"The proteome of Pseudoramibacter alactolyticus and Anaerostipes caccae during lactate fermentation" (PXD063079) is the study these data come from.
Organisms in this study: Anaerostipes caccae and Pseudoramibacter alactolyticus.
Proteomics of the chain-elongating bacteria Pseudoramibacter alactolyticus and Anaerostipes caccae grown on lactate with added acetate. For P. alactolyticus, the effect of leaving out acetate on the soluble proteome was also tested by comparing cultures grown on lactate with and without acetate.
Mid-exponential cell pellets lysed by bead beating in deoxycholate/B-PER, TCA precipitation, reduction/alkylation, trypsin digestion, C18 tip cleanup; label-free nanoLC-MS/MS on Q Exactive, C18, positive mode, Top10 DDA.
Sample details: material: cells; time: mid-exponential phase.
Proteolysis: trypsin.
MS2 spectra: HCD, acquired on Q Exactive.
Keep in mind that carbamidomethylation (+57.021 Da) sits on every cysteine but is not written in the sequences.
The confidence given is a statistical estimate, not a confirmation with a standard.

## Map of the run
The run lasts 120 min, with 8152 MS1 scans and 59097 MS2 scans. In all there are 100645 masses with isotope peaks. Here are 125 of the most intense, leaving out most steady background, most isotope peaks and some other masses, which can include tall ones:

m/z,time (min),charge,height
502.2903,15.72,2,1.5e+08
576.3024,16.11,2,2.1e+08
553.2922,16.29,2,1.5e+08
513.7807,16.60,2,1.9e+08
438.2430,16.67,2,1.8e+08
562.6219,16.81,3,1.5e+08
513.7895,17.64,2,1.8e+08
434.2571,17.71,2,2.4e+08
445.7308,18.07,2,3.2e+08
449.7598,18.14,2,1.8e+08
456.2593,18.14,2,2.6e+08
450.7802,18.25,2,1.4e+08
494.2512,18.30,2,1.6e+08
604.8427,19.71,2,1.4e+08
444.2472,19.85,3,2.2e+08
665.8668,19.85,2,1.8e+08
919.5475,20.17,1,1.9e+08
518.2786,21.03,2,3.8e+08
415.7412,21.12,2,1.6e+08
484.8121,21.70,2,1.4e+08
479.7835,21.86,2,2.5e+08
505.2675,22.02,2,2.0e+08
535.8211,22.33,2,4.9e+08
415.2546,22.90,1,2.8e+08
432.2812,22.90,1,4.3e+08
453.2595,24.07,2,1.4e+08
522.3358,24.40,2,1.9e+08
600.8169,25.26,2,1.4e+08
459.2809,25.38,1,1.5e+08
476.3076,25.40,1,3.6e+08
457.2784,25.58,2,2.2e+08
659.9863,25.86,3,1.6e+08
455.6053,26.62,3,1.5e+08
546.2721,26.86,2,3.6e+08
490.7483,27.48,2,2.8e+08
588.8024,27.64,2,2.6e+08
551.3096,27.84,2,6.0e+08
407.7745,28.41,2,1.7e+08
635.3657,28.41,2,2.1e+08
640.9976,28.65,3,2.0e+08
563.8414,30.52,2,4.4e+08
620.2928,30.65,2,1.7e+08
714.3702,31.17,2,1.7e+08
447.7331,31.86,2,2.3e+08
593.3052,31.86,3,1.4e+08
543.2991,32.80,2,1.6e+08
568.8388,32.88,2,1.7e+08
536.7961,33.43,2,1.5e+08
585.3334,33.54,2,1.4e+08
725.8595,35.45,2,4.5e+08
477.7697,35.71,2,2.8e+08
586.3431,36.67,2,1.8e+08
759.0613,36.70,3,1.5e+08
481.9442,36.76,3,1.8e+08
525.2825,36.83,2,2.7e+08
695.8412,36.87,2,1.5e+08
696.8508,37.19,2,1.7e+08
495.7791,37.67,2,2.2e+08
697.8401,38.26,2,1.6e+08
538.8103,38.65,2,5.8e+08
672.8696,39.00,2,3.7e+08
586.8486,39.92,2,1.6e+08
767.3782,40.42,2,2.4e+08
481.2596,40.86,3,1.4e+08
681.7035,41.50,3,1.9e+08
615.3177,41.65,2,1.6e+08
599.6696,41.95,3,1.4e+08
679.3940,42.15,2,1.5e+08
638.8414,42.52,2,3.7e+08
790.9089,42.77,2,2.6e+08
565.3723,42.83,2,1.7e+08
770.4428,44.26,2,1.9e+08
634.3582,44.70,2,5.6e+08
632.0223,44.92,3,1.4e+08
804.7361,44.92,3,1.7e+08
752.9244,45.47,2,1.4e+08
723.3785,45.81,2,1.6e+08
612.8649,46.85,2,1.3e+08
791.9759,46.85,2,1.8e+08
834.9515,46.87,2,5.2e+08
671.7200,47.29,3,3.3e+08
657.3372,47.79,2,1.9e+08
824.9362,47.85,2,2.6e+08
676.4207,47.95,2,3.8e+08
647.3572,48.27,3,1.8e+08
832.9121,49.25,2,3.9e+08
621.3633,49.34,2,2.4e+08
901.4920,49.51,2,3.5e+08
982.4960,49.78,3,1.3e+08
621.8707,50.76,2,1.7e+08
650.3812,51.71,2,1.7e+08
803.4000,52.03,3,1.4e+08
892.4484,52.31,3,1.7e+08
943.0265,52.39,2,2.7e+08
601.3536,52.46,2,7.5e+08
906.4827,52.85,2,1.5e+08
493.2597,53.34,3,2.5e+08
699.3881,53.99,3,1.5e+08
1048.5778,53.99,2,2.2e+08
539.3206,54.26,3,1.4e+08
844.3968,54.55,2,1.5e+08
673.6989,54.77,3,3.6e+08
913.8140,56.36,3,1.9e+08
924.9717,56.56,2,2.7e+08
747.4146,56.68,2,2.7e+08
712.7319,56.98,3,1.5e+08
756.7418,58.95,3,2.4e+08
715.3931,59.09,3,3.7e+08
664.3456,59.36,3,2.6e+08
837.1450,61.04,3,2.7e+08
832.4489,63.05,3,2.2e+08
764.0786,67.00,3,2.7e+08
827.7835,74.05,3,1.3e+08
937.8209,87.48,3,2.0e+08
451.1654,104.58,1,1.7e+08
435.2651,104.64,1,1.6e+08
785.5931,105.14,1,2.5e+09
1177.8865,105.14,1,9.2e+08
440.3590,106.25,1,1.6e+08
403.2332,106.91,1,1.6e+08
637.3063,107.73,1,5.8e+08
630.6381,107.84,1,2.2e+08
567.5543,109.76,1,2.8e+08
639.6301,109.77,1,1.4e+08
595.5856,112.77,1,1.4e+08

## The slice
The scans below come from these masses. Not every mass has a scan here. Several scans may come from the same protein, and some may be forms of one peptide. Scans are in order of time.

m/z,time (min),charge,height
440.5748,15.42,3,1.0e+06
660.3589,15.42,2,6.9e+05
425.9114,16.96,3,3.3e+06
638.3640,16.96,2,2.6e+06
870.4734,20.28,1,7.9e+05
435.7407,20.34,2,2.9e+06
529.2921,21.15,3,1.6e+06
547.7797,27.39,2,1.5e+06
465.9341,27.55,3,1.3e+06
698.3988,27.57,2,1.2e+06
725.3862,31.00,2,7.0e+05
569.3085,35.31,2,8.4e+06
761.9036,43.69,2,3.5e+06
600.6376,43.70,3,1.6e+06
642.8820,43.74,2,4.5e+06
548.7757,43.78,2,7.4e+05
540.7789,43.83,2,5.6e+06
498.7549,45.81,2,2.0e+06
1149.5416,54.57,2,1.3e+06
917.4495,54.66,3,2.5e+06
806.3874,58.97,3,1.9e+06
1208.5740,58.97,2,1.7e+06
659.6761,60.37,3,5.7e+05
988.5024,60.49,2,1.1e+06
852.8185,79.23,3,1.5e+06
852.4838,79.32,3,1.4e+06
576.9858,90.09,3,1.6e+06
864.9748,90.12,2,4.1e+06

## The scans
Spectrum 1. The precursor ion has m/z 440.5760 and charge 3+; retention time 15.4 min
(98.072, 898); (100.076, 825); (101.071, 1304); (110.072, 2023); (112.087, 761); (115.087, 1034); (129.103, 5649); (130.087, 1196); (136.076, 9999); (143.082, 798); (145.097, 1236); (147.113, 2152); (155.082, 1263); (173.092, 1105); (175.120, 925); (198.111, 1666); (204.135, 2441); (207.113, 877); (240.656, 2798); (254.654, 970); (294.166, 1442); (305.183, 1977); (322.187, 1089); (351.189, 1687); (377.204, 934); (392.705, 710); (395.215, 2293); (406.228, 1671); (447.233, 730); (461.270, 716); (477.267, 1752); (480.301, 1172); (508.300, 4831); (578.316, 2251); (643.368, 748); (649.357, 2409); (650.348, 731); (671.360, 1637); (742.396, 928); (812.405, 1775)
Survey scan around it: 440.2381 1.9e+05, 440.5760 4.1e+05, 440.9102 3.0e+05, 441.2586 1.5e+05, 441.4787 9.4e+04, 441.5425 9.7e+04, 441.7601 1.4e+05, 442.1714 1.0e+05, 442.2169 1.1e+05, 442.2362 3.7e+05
Assigned peaks: 136.076 (Y immonium), 129.103 (y1-H2O), 508.300 (b4), 204.135 (y2), 649.357 (y7), 395.215 (b3), 578.316 (y6), 147.113 (y1), 110.072 (H immonium), 305.183 (y3), 812.405 (y8), 477.267 (y5), 406.228 (y4), 198.111 (b3++), 671.360 (b5), 294.166 (b2), 155.082 (int AT-H2O), 145.097 (int AT-CO), 130.087 (y1-NH3), 480.301 (a4), 173.092 (int AT), 254.654 (b4++), 377.204 (b3-H2O), 742.396 (b6), 112.087 (R-NH3 immonium), 643.368 (a5)
ID: RHTLYATATTGK (prob. 0.99)
Protein: Methylglyoxal synthase (ANACAC_00310, B0M9T7, Anaerostipes caccae)

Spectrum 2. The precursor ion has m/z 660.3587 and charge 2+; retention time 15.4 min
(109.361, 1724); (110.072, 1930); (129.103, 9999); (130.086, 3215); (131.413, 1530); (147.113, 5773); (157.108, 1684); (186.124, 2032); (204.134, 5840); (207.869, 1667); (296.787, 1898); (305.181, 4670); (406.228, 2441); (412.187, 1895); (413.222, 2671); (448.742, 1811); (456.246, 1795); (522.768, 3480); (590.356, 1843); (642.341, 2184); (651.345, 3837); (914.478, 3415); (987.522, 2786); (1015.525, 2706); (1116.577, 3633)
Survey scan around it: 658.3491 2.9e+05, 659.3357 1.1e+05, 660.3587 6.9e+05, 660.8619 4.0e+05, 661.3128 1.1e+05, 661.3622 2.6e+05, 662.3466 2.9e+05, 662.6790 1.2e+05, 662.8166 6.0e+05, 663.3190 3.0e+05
Same neutral mass as scan 1, at another charge and at about the same time. Shared peaks include that scan's y1, y2, y3 and y4.
Assigned peaks: 129.103 (y1-H2O), 204.134 (y2), 147.113 (y1), 305.181 (y3), 651.345 (precursor-H2O++), 1116.577 (b10), 914.478 (b8), 130.086 (y1-NH3), 1015.525 (b9), 413.222 (b7-H2O++), 406.228 (y4), 186.124 (y2-H2O), 110.072 (H immonium), 448.742 (b8-H2O++)
ID: RHTLYATATTGK (prob. 0.90)
Protein: Methylglyoxal synthase (ANACAC_00310, B0M9T7, Anaerostipes caccae)

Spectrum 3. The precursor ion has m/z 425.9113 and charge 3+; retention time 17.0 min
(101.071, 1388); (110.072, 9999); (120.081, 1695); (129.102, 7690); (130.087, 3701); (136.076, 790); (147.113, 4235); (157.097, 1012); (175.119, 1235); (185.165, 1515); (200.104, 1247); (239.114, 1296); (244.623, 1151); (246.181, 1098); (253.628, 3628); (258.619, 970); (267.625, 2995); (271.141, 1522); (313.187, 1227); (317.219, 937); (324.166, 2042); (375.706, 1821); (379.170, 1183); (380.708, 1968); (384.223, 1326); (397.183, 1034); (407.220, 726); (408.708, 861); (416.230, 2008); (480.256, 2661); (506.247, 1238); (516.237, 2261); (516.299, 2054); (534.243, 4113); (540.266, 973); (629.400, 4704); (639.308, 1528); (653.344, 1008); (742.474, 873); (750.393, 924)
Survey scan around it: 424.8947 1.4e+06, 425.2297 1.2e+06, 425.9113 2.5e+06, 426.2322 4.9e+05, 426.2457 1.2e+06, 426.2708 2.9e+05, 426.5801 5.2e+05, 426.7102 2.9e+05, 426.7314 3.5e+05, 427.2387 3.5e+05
Assigned peaks: 110.072 (H immonium), 129.102 (y1-H2O), 629.400 (y6), 147.113 (y1), 534.243 (b5), 130.087 (y1-NH3), 267.625 (b5++), 480.256 (b9++), 516.237 (b5-H2O), 324.166 (b6++), 416.230 (b8++), 380.708 (b7++), 271.141 (int AQA), 101.071 (Q immonium), 384.223 (int LAQA), 239.114 (b2), 200.104 (int AQ), 506.247 (a5), 313.187 (int LAQ), 379.170 (b4-H2O), 246.181 (y2), 397.183 (b4), 258.619 (b5-H2O++), 317.219 (y3), 407.220 (b8-H2O++)
ID: HTASHILAQAVK (prob. 0.99)
Protein: Threonine--tRNA ligase (thrS, B0MD04, Anaerostipes caccae)

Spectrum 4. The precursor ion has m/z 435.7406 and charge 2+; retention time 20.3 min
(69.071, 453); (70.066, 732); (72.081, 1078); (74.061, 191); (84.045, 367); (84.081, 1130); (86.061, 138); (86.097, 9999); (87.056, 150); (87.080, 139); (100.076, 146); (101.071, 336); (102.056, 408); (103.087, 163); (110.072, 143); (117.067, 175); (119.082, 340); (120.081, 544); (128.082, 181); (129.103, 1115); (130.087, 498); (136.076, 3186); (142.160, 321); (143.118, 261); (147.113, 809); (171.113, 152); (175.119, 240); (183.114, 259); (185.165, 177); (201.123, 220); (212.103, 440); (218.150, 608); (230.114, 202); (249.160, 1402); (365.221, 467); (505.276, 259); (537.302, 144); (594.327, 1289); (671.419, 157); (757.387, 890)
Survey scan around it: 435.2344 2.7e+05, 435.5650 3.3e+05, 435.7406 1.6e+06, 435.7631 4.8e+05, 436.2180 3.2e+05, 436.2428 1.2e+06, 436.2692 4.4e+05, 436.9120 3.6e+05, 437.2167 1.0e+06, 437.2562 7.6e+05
Assigned peaks: 86.097 (L/I immonium), 136.076 (Y immonium), 249.160 (a2), 594.327 (y6), 84.081 (K-NH3 immonium), 129.103 (y1-H2O), 757.387 (y7), 147.113 (y1), 218.150 (y2), 120.081 (F immonium), 130.087 (y1-NH3), 365.221 (y3), 212.103 (int GTA-H2O), 201.123 (y2-NH3), 230.114 (int GTA), 74.061 (T immonium), 537.302 (y5)
ID: IYGTAFAK (prob. 0.99)
Protein: Threonine--tRNA ligase (thrS, B0MD04, Anaerostipes caccae)

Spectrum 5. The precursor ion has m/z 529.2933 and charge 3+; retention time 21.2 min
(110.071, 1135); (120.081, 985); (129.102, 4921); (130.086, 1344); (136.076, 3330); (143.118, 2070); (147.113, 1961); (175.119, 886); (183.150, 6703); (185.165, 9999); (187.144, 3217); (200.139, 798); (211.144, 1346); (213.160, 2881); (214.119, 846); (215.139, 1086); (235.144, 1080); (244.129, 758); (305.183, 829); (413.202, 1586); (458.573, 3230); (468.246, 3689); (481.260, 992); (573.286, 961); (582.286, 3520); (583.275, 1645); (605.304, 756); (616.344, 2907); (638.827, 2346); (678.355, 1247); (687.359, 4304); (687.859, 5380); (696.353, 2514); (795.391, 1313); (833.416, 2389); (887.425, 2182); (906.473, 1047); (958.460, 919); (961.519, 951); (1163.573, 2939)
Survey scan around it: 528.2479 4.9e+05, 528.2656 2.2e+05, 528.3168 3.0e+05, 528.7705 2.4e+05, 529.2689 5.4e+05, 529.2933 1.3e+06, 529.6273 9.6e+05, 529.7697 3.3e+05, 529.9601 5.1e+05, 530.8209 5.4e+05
Assigned peaks: 185.165 (a2), 183.150 (int IP-CO), 687.859 (y12++ isotope), 129.102 (y1-H2O), 687.359 (y12++), 468.246 (y4), 582.286 (y10++), 136.076 (Y immonium), 458.573 (y12+++), 1163.573 (y10), 213.160 (b2), 696.353 (y6), 833.416 (y7), 638.827 (y11++), 147.113 (y1), 583.275 (y5), 413.202 (int PISD), 211.144 (int IP), 130.086 (y1-NH3), 678.355 (y6-H2O), 110.071 (H immonium), 481.260 (y8++), 573.286 (y10-H2O++), 961.519 (y8), 305.183 (y3), 244.129 (int DK)
ID: VIPISDKHLDYGTK (prob. 0.99)
Protein: Threonine--tRNA ligase (thrS, B0MD04, Anaerostipes caccae)

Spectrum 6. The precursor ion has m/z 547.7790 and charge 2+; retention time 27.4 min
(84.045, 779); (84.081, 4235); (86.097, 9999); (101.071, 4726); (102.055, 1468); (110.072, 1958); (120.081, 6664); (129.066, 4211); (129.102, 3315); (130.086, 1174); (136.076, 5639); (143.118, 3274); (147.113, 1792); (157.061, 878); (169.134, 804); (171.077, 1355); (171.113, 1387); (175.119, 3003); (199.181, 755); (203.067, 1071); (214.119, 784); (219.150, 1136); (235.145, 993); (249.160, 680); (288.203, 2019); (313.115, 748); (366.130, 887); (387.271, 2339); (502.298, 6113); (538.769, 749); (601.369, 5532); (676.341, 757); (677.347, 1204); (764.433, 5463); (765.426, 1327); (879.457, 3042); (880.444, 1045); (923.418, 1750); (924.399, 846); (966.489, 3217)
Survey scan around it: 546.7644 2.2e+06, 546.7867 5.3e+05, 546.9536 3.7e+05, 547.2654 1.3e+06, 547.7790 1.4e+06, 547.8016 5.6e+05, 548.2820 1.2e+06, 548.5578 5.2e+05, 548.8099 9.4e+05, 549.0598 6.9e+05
Assigned peaks: 86.097 (L/I immonium), 502.298 (y4), 136.076 (Y immonium), 601.369 (y5), 764.433 (y6), 101.071 (a2), 129.066 (b2), 966.489 (y8), 879.457 (y7), 175.119 (y1), 387.271 (y3), 288.203 (y2), 203.067 (int SD), 366.130 (int SDY), 538.769 (precursor-H2O++), 313.115 (b4-H2O)
ID: GASDYVDVIR (prob. 0.99)
Protein: GDSL-like protein (ANACAC_00509, B0MAD4, Anaerostipes caccae)

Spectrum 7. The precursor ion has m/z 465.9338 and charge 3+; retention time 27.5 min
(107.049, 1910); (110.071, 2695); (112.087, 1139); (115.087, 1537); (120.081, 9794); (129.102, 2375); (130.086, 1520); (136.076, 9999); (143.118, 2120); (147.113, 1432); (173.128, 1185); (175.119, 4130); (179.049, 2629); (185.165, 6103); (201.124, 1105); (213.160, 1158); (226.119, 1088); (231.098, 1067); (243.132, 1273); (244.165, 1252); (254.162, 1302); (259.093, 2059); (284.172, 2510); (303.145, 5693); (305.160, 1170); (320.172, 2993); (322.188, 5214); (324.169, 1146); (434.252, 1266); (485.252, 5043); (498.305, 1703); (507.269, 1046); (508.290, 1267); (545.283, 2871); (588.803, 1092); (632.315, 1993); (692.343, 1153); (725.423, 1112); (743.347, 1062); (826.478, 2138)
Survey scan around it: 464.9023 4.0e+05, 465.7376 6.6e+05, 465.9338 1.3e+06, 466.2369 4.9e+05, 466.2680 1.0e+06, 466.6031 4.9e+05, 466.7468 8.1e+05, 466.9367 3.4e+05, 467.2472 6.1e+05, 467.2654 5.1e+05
Assigned peaks: 185.165 (a2), 110.071 (H immonium), 284.172 (y2), 129.102 (y1-H2O), 826.478 (y7), 498.305 (y4), 130.086 (y1-NH3), 147.113 (y1), 213.160 (b2)
ID: VIEEVTNLTIHK (prob. 0.99)
Protein: Methylglyoxal synthase (ANACAC_00310, B0M9T7, Anaerostipes caccae)

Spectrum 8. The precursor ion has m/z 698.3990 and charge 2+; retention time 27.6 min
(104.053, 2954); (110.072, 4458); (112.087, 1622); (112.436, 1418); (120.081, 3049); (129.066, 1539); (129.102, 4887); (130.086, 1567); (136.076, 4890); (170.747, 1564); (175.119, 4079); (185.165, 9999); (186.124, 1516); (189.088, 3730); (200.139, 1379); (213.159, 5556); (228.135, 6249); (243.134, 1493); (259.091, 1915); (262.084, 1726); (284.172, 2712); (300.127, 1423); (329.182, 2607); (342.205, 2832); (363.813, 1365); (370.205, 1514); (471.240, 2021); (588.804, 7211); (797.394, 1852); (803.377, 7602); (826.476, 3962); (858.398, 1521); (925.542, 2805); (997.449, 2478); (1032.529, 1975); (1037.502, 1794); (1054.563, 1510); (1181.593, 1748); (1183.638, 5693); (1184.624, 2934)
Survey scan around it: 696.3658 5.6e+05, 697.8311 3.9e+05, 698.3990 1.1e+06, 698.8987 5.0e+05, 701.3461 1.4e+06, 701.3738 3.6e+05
The same neutral mass as scan 7, at another charge and at about the same time. Recurring here: scan 7's b2, y2 and y7.
Assigned peaks: 185.165 (a2), 1183.638 (y10), 213.159 (b2), 129.102 (y1-H2O), 110.072 (H immonium), 826.476 (y7), 342.205 (b3), 925.542 (y8), 284.172 (y2), 329.182 (int TNL), 471.240 (b4), 130.086 (y1-NH3)
ID: VIEEVTNLTIHK (prob. 0.90)
Protein: Methylglyoxal synthase (ANACAC_00310, B0M9T7, Anaerostipes caccae)

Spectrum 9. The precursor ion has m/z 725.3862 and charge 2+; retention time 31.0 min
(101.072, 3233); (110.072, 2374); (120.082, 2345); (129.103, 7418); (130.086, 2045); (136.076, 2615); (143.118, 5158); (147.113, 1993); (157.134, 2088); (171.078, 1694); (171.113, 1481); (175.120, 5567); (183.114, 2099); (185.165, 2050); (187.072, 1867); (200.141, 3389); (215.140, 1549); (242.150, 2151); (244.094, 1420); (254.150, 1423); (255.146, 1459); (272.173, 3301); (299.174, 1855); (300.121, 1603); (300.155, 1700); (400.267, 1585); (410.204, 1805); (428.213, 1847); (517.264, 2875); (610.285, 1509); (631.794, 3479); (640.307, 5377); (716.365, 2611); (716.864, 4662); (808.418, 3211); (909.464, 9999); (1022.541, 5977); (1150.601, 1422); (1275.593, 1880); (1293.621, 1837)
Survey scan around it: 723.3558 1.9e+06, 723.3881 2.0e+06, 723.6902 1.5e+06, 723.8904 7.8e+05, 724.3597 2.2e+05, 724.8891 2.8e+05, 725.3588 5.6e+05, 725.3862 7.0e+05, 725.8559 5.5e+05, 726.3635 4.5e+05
Assigned peaks: 909.464 (y7), 1022.541 (y8), 175.120 (y1), 143.118 (int GL-CO), 716.864 (precursor-NH3++), 272.173 (y2), 101.072 (Q immonium), 808.418 (y6), 716.365 (precursor-H2O++), 120.082 (F immonium), 242.150 (int LQ), 187.072 (b2), 299.174 (int GLQ), 428.213 (b4), 410.204 (b4-H2O), 300.155 (b3), 400.267 (y3), 215.140 (int IT), 171.113 (int GL), 255.146 (y2-NH3), 1150.601 (y9)
ID: EGLQITCFTKPR (prob. 0.90)
Protein: Threonine--tRNA ligase (thrS, B0MD04, Anaerostipes caccae)

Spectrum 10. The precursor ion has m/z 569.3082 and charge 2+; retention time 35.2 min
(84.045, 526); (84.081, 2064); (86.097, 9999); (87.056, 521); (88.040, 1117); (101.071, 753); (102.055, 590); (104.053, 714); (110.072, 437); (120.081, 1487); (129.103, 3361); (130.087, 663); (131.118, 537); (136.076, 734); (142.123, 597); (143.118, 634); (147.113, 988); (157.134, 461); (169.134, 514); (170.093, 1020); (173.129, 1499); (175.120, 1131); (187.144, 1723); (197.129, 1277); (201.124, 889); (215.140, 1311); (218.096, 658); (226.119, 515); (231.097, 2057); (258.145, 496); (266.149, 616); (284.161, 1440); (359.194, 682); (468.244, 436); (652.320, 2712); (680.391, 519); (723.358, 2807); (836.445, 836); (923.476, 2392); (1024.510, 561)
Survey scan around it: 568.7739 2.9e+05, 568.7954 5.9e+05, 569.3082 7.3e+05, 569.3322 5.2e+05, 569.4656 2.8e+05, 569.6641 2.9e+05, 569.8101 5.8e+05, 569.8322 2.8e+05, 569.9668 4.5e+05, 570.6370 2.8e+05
Assigned peaks: 86.097 (L/I immonium), 723.358 (y6), 652.320 (y5), 923.476 (y8), 187.144 (a2), 173.129 (int SL-CO), 284.161 (b3-H2O), 215.140 (b2), 197.129 (b2-H2O), 175.120 (y1), 201.124 (int SL), 836.445 (y7), 136.076 (Y immonium)
ID: LTSLAGAYWR (prob. 0.99)
Protein: Threonine--tRNA ligase (thrS, B0MD04, Anaerostipes caccae)

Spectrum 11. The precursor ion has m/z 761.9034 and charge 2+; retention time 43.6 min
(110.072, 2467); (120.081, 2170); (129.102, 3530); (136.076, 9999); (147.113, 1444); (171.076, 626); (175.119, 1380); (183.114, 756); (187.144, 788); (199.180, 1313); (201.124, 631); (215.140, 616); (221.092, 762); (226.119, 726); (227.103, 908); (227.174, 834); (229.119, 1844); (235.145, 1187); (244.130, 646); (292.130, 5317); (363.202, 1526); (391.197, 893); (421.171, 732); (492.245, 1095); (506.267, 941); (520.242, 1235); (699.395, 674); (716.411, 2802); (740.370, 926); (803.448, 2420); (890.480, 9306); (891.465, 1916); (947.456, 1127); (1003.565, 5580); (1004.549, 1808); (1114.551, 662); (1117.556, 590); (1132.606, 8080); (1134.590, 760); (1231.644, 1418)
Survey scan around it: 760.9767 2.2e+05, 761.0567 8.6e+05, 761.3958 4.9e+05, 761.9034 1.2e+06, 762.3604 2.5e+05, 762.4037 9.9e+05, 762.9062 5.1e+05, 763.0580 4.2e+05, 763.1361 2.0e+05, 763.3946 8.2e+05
Assigned peaks: 136.076 (Y immonium), 890.480 (y8), 1132.606 (y10), 1003.565 (y9), 292.130 (b3), 716.411 (y6), 803.448 (y7), 229.119 (int VE), 363.202 (a4), 175.119 (y1), 520.242 (b5), 492.245 (a5), 391.197 (b4), 221.092 (int GY), 183.114 (int IS-H2O), 699.395 (y6-NH3), 201.124 (int IS)
ID: AGYVEISSPIMLSR (prob. 0.99)
Protein: Threonine--tRNA ligase (thrS, B0MD04, Anaerostipes caccae)

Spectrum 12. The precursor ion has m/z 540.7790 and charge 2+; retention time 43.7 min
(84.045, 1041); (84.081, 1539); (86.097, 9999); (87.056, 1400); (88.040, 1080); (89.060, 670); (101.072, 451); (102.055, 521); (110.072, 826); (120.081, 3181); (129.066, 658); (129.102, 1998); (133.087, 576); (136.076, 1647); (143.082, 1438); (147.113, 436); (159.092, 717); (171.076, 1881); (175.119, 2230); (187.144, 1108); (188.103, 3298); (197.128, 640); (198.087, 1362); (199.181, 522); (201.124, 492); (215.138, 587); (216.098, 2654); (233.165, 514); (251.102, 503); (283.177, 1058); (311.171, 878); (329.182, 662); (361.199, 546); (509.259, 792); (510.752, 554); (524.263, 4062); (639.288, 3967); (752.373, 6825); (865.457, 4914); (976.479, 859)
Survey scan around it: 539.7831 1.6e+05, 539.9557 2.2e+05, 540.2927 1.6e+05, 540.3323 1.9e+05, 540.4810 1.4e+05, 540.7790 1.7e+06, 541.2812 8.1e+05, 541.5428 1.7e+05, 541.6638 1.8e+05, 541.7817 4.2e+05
Assigned peaks: 86.097 (L/I immonium), 752.373 (y5), 865.457 (y6), 524.263 (y3), 639.288 (y4), 188.103 (a2), 216.098 (b2), 175.119 (y1), 136.076 (Y immonium), 87.056 (a1), 198.087 (b2-H2O), 187.144 (int TL-CO), 88.040 (D immonium), 311.171 (b3-H2O), 159.092 (W immonium), 329.182 (b3), 197.128 (int TL-H2O), 215.138 (int TL), 361.199 (y2)
ID: NTLLDYWR (prob. 0.99)
Protein: Threonine--tRNA ligase (thrS, B0MD04, Anaerostipes caccae)

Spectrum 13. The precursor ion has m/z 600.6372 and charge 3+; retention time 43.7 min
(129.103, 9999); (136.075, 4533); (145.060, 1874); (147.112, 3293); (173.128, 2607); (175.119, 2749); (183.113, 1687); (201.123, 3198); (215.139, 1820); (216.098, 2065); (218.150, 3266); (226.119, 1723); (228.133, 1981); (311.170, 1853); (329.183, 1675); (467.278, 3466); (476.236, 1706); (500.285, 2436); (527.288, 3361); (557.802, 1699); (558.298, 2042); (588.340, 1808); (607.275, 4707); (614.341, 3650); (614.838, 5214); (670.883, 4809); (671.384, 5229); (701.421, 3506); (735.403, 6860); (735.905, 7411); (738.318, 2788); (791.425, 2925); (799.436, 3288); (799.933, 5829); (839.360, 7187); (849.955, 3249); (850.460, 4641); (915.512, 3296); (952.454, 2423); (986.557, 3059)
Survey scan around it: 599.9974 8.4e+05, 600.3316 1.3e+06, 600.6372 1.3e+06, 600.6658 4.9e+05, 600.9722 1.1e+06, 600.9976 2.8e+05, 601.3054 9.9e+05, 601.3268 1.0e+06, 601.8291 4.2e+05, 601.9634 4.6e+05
Assigned peaks: 129.103 (y1-H2O), 839.360 (y7), 607.275 (y5), 136.075 (Y immonium), 147.112 (y1), 218.150 (y2), 201.123 (y2-NH3), 738.318 (y6), 952.454 (y8), 311.170 (b3-H2O), 476.236 (y4), 183.113 (b2-NH3), 329.183 (b3)
ID: KAELKDYLTMMEEAK (prob. 0.99)
Protein: Threonine--tRNA ligase (thrS, B0MD04, Anaerostipes caccae)

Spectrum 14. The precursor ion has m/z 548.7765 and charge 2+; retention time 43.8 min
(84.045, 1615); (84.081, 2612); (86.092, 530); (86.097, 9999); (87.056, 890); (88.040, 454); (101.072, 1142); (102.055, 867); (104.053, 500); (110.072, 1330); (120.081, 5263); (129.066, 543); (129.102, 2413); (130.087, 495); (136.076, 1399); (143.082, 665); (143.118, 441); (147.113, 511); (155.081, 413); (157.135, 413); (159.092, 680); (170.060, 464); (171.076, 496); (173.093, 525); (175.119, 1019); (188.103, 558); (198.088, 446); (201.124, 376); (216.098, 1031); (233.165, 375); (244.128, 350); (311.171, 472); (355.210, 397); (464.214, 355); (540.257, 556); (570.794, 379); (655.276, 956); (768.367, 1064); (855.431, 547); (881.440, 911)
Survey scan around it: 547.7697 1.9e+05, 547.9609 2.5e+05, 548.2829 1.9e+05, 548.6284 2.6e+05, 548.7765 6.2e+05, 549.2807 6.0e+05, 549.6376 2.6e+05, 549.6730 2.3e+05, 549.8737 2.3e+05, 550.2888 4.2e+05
Against scan 12, the neutral mass is about 16.00 Da heavier. Shared peaks include that scan's b2 and y1. Shifted by that mass: that scan's y3 to 540.257, y5 to 768.367.
Assigned peaks: 86.097 (L/I immonium), 136.076 (Y immonium), 768.367 (y5), 216.098 (b2), 175.119 (y1), 87.056 (a1), 159.092 (W immonium), 188.103 (a2), 540.257 (y3), 311.171 (b3-H2O), 88.040 (D immonium), 198.088 (b2-H2O)
ID: NTLLDYW(ox)R (prob. 0.75) or anything else (prob. 0.25)
Protein: Threonine--tRNA ligase (thrS, B0MD04, Anaerostipes caccae), if the peptide is right

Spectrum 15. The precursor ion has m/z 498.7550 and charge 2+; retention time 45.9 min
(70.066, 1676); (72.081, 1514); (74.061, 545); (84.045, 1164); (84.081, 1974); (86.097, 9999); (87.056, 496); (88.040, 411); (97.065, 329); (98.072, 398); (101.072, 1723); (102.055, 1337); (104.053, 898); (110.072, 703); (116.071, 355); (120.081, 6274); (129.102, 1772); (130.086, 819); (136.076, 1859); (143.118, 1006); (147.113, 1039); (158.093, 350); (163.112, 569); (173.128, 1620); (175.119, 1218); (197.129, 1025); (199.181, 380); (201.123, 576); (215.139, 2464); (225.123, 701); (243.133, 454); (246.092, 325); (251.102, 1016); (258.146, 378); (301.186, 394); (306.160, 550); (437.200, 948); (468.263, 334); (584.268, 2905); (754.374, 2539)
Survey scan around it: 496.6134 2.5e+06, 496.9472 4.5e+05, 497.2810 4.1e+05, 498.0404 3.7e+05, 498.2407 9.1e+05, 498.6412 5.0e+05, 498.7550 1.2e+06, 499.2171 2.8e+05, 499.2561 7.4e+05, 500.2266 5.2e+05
Assigned peaks: 86.097 (L/I immonium), 120.081 (F immonium), 584.268 (y4), 754.374 (y6), 215.139 (a2), 102.055 (a1), 175.119 (y1), 84.045 (E-H2O immonium), 437.200 (y3), 104.053 (M immonium), 225.123 (b2-H2O), 306.160 (y2), 243.133 (b2), 158.093 (y1-NH3)
ID: ELGLFMMR (prob. 0.99)
Protein: Threonine--tRNA ligase (thrS, B0MD04, Anaerostipes caccae)

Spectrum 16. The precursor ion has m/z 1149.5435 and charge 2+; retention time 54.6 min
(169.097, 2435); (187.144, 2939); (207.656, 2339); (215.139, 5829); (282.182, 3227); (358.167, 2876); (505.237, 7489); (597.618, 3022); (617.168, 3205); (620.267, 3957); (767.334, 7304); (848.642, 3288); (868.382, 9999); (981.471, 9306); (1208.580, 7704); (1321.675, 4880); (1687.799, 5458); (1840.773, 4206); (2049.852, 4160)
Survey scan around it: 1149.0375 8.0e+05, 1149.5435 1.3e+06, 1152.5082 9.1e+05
Assigned peaks: 868.382 (y8), 981.471 (y9), 1208.580 (y11), 505.237 (y5), 767.334 (y7), 215.139 (b2), 1321.675 (y12), 620.267 (y6), 187.144 (a2)
ID: TILEDDCELNILTFDSEGGR as its M+1 isotope (prob. 0.90)
Protein: Threonine--tRNA ligase (thrS, B0MD04, Anaerostipes caccae)

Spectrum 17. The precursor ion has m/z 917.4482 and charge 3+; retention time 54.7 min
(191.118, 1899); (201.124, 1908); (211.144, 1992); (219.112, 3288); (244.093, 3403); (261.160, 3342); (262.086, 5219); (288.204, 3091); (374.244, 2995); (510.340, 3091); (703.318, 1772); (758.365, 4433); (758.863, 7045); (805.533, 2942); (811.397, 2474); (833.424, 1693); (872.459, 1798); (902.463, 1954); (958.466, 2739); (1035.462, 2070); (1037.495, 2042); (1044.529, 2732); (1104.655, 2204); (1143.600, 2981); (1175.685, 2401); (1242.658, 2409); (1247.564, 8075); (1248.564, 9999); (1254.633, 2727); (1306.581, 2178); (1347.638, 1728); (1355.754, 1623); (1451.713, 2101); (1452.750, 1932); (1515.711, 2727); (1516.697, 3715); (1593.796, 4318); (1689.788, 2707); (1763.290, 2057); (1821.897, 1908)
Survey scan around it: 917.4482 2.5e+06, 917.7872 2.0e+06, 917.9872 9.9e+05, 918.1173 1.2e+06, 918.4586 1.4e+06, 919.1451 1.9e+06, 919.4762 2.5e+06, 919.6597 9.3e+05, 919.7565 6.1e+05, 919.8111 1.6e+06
Assigned peaks: 1593.796 (y14), 244.093 (b2), 510.340 (y4), 805.533 (y7), 1175.685 (y11), 1104.655 (y10), 902.463 (y16-H2O++), 1821.897 (y16)
ID: DQSGLDELADICEEAGNQPVVLLHK (prob. 0.90)
Protein: PTS system fructose IIA component (ANACAC_02530, B0MFJ4, Anaerostipes caccae)

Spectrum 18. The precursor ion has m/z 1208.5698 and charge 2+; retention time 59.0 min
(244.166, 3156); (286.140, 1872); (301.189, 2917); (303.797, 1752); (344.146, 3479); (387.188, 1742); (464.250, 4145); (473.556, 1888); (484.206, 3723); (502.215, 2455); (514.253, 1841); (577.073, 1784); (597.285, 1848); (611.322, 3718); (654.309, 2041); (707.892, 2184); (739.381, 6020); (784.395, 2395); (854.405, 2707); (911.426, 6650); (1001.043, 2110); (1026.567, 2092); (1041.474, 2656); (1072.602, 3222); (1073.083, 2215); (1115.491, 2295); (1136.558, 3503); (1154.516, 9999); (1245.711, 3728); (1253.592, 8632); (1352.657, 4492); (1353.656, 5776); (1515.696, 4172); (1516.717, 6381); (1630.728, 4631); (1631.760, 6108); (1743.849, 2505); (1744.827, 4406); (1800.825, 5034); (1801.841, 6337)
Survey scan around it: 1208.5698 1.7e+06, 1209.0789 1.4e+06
Assigned peaks: 1154.516 (y11), 1253.592 (y12), 911.426 (y9), 1801.841 (y17 isotope), 739.381 (y7), 1353.656 (y13 isotope), 1800.825 (y17), 1630.728 (y15), 1352.657 (y13), 1515.696 (y14), 464.250 (y4), 484.206 (b5-H2O), 611.322 (y5), 344.146 (int LDD), 244.166 (y2), 301.189 (y3), 854.405 (y8), 1743.849 (y16), 502.215 (b5), 654.309 (b7-H2O), 286.140 (int DLG), 597.285 (b6-H2O), 387.188 (b4)
ID: SALDDLGLDYVVNEGDGAFYGPK as its M+1 isotope (prob. 0.99)
Protein: Threonine--tRNA ligase (thrS, B0MD04, Anaerostipes caccae)

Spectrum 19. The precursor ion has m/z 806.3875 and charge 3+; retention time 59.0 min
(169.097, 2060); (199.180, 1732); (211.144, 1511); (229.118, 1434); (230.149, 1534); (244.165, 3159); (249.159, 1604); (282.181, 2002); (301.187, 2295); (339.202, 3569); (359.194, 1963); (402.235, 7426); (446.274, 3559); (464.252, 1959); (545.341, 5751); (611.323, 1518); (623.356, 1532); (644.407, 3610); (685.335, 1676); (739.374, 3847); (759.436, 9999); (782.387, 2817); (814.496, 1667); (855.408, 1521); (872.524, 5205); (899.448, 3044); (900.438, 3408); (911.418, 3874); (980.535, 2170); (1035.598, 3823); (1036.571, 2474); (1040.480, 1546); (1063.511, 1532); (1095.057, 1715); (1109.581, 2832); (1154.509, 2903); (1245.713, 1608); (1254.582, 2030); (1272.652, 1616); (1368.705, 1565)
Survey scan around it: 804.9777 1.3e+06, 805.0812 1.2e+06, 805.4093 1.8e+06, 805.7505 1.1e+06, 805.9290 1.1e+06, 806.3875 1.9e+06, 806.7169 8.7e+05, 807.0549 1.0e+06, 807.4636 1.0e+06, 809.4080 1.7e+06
Assigned peaks: 911.418 (y9), 739.374 (y7), 900.438 (b9), 244.165 (y2), 1154.509 (y11), 301.187 (y3), 464.252 (y4), 1040.480 (y10), 1063.511 (b10), 611.323 (y5)
ID: SALDDLGLDYVVNEGDGAFYGPK as its M+2 isotope (prob. 0.90)
Protein: Threonine--tRNA ligase (thrS, B0MD04, Anaerostipes caccae)

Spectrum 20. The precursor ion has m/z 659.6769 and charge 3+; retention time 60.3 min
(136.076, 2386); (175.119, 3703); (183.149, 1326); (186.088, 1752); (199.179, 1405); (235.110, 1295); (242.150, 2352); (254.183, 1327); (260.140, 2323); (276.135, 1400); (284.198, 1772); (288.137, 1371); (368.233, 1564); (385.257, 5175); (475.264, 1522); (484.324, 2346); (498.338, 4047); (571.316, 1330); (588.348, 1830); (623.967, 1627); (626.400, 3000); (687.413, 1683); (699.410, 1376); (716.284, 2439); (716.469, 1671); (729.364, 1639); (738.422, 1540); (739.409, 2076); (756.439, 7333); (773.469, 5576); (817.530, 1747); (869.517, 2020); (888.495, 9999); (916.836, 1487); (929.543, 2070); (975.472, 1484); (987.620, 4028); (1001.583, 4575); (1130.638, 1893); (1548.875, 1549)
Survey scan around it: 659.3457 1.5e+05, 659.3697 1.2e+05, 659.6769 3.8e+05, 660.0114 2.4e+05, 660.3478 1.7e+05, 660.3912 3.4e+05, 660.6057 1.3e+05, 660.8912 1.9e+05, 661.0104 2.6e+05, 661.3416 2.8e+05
Assigned peaks: 888.495 (y7), 756.439 (y6-NH3), 773.469 (y6), 385.257 (y3), 1001.583 (y8), 498.338 (y4), 175.119 (y1), 626.400 (y5), 716.284 (b6-H2O), 242.150 (int IQ), 260.140 (a2), 368.233 (y3-NH3), 276.135 (int FQ), 288.137 (b2)
ID: TWQCGTIQLDFQLPLR as its M+1 isotope (prob. 0.98)
Protein: Threonine--tRNA ligase (thrS, B0MD04, Anaerostipes caccae)

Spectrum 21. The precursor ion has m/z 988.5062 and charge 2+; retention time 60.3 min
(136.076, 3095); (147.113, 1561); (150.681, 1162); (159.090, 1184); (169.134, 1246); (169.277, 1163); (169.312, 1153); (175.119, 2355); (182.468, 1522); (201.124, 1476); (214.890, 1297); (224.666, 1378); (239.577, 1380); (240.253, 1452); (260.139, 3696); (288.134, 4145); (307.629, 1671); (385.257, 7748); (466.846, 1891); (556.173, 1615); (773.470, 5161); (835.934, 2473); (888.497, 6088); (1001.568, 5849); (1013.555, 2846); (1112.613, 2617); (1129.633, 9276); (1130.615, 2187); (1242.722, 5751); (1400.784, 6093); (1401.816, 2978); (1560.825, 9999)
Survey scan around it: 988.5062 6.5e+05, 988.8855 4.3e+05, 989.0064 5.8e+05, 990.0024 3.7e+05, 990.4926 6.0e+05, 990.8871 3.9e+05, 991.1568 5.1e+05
Assigned peaks: 1560.825 (y13), 1129.633 (y9), 385.257 (y3), 1400.784 (y12), 888.497 (y7), 1001.568 (y8), 1242.722 (y10), 773.470 (y6), 288.134 (b2), 260.139 (a2), 1112.613 (y9-NH3), 835.934 (y14-H2O++), 175.119 (y1), 159.090 (W immonium)
ID: TWQCGTIQLDFQLPLR (prob. 0.99)
Protein: Threonine--tRNA ligase (thrS, B0MD04, Anaerostipes caccae)

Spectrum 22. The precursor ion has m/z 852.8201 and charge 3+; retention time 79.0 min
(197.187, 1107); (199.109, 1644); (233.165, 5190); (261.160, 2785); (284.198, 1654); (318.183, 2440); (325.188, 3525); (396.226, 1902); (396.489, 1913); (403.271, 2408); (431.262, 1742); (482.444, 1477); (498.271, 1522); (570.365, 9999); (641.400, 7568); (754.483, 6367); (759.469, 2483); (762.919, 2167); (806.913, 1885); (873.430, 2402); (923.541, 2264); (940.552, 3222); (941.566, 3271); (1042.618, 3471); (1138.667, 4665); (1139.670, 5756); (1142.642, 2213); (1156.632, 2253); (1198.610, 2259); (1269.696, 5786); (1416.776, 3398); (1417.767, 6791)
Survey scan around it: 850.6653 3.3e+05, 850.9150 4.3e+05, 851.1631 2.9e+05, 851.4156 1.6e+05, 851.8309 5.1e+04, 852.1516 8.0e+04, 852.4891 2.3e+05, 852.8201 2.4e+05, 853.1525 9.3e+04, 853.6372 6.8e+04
Assigned peaks: 570.365 (y5), 641.400 (y6), 1417.767 (b13 isotope), 754.483 (y7), 1269.696 (b12), 1139.670 (y10 isotope), 233.165 (a2), 1138.667 (y10), 325.188 (int PVQ), 1416.776 (b13), 940.552 (y8), 261.160 (b2), 318.183 (b3), 403.271 (a4), 923.541 (b8), 396.226 (int APVQ), 431.262 (b4), 284.198 (int IGI), 199.109 (int PT), 498.271 (int PTWL)
ID: FIGILIEHFAGAFPTWLAPVQVK as its M+2 isotope (prob. 0.90)
Protein: Threonine--tRNA ligase (thrS, B0MD04, Anaerostipes caccae)

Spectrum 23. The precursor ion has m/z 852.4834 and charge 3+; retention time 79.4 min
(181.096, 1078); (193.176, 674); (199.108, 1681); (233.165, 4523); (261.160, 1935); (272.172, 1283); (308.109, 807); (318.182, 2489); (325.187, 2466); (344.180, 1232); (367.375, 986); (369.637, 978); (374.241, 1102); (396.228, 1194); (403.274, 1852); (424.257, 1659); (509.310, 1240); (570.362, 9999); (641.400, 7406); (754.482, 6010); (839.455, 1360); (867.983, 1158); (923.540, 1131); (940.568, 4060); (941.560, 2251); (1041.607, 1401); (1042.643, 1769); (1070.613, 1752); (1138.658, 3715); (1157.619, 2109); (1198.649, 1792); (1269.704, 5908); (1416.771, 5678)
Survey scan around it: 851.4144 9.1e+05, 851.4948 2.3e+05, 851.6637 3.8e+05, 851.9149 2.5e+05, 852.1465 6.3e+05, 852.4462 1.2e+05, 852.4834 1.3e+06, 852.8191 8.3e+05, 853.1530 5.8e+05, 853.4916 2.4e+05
Assigned peaks: 570.362 (y5), 641.400 (y6), 754.482 (y7), 1269.704 (b12), 1416.771 (b13), 233.165 (a2), 940.568 (y8), 1138.658 (y10), 318.182 (b3), 325.187 (int PVQ), 261.160 (b2), 1198.649 (b11), 1070.613 (b9), 199.108 (int PT), 424.257 (int PVQV), 1041.607 (y9), 396.228 (int APVQ), 923.540 (b8), 374.241 (y3), 181.096 (int PT-H2O)
ID: FIGILIEHFAGAFPTWLAPVQVK as its M+1 isotope (prob. 0.99)
Protein: Threonine--tRNA ligase (thrS, B0MD04, Anaerostipes caccae)

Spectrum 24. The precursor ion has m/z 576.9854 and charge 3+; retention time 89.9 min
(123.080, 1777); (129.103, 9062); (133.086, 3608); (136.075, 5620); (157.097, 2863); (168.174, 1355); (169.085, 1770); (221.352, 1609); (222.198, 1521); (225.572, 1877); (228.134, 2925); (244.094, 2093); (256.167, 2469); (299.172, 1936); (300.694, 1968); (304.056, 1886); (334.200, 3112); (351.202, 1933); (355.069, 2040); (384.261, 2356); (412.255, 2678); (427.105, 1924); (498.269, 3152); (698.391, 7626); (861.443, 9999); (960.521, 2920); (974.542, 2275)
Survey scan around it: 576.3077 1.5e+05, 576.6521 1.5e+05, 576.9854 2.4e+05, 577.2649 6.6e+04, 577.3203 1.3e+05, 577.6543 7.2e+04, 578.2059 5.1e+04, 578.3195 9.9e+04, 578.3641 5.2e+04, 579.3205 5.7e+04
Assigned peaks: 861.443 (y7), 129.103 (a2), 698.391 (y6), 136.075 (Y immonium), 498.269 (y4), 228.134 (b3), 960.521 (y8), 157.097 (b2), 412.255 (b5), 256.167 (int AAL), 384.261 (a5), 244.094 (int DQ), 299.172 (b4), 351.202 (y3)
ID: GVAALIDQVYSLFGFK as its M+1 isotope (prob. 0.99)
Protein: Threonine--tRNA ligase (thrS, B0MD04, Anaerostipes caccae)

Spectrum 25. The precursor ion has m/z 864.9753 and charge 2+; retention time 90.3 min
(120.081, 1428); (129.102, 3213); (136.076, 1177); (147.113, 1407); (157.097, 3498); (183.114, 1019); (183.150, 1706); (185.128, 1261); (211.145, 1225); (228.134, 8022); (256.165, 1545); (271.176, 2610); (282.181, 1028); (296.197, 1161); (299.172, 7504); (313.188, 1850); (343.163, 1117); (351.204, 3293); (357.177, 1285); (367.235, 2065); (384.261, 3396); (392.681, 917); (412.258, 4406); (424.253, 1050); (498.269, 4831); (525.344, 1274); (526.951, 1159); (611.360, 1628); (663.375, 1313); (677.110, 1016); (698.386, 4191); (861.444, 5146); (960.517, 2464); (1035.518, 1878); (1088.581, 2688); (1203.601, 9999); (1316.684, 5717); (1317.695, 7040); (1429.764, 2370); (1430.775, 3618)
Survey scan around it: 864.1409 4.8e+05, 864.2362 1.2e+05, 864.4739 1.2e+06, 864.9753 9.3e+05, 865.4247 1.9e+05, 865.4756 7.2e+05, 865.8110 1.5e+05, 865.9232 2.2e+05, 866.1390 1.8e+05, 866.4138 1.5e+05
Assigned peaks: 1203.601 (y10), 228.134 (b3), 299.172 (b4), 1317.695 (y11 isotope), 1316.684 (y11), 861.444 (y7), 498.269 (y4), 412.258 (b5), 698.386 (y6), 1430.775 (y12 isotope), 157.097 (b2), 384.261 (a5), 351.204 (y3), 129.102 (a2), 1088.581 (y9), 271.176 (a4), 960.517 (y8), 1429.764 (y12), 611.360 (y5), 256.165 (int AAL), 120.081 (F immonium), 147.113 (y1), 357.177 (int IDQ), 525.344 (b6), 185.128 (int AL), 136.076 (Y immonium), 343.163 (int DQV)
ID: GVAALIDQVYSLFGFK as its M+1 isotope (prob. 0.99)
Protein: Threonine--tRNA ligase (thrS, B0MD04, Anaerostipes caccae)

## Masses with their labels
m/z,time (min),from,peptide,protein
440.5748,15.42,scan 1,RHTLYATATTGK,Methylglyoxal synthase (B0M9T7)
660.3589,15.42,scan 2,RHTLYATATTGK,Methylglyoxal synthase (B0M9T7)
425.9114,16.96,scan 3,HTASHILAQAVK,thrS
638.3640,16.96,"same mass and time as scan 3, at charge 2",HTASHILAQAVK,thrS
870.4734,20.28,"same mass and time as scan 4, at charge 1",IYGTAFAK,thrS
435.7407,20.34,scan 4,IYGTAFAK,thrS
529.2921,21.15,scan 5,VIPISDKHLDYGTK,thrS
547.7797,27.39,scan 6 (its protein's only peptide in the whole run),GASDYVDVIR,GDSL-like protein (B0MAD4) (rests on one peptide)
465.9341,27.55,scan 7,VIEEVTNLTIHK,Methylglyoxal synthase (B0M9T7)
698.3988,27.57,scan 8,VIEEVTNLTIHK,Methylglyoxal synthase (B0M9T7)
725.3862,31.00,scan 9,EGLQITCFTKPR,thrS
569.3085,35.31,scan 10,LTSLAGAYWR,thrS
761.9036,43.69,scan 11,AGYVEISSPIMLSR,thrS
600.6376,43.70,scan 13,KAELKDYLTMMEEAK,thrS
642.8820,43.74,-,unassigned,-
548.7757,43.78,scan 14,NTLLDYW(ox)R (uncertain),"thrS, if the peptide is right"
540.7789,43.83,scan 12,NTLLDYWR,thrS
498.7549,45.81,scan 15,ELGLFMMR,thrS
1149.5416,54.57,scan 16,TILEDDCELNILTFDSEGGR as its M+1 isotope,thrS
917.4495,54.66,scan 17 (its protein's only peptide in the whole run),DQSGLDELADICEEAGNQPVVLLHK,PTS system fructose IIA component (B0MFJ4) (rests on one peptide)
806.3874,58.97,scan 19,SALDDLGLDYVVNEGDGAFYGPK as its M+2 isotope,thrS
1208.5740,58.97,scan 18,SALDDLGLDYVVNEGDGAFYGPK as its M+1 isotope,thrS
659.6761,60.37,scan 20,TWQCGTIQLDFQLPLR as its M+1 isotope,thrS
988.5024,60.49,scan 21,TWQCGTIQLDFQLPLR,thrS
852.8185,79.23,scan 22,FIGILIEHFAGAFPTWLAPVQVK as its M+2 isotope,thrS
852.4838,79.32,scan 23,FIGILIEHFAGAFPTWLAPVQVK as its M+1 isotope,thrS
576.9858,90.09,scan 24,GVAALIDQVYSLFGFK as its M+1 isotope,thrS
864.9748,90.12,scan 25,GVAALIDQVYSLFGFK as its M+1 isotope,thrS

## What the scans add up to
- Scans 1, 2, 7 and 8: 2 peptides of Methylglyoxal synthase (ANACAC_00310, B0M9T7, Anaerostipes caccae). These scans cover residues 28-51 of its 131 residues.
- Scans 3, 4, 5, 9, 10, 11, 12, 13, 15, 16, 18, 19, 20, 21, 22, 23, 24 and 25: 14 peptides of Threonine--tRNA ligase (thrS, B0MD04, Anaerostipes caccae). These scans cover residues 48-67, 72-83, 129-140, 196-205, 216-238, 248-255, 273-280, 286-299, 397-412, 440-462, 474-489 and 518-554 of its 644 residues. Scan 14 may belong here too.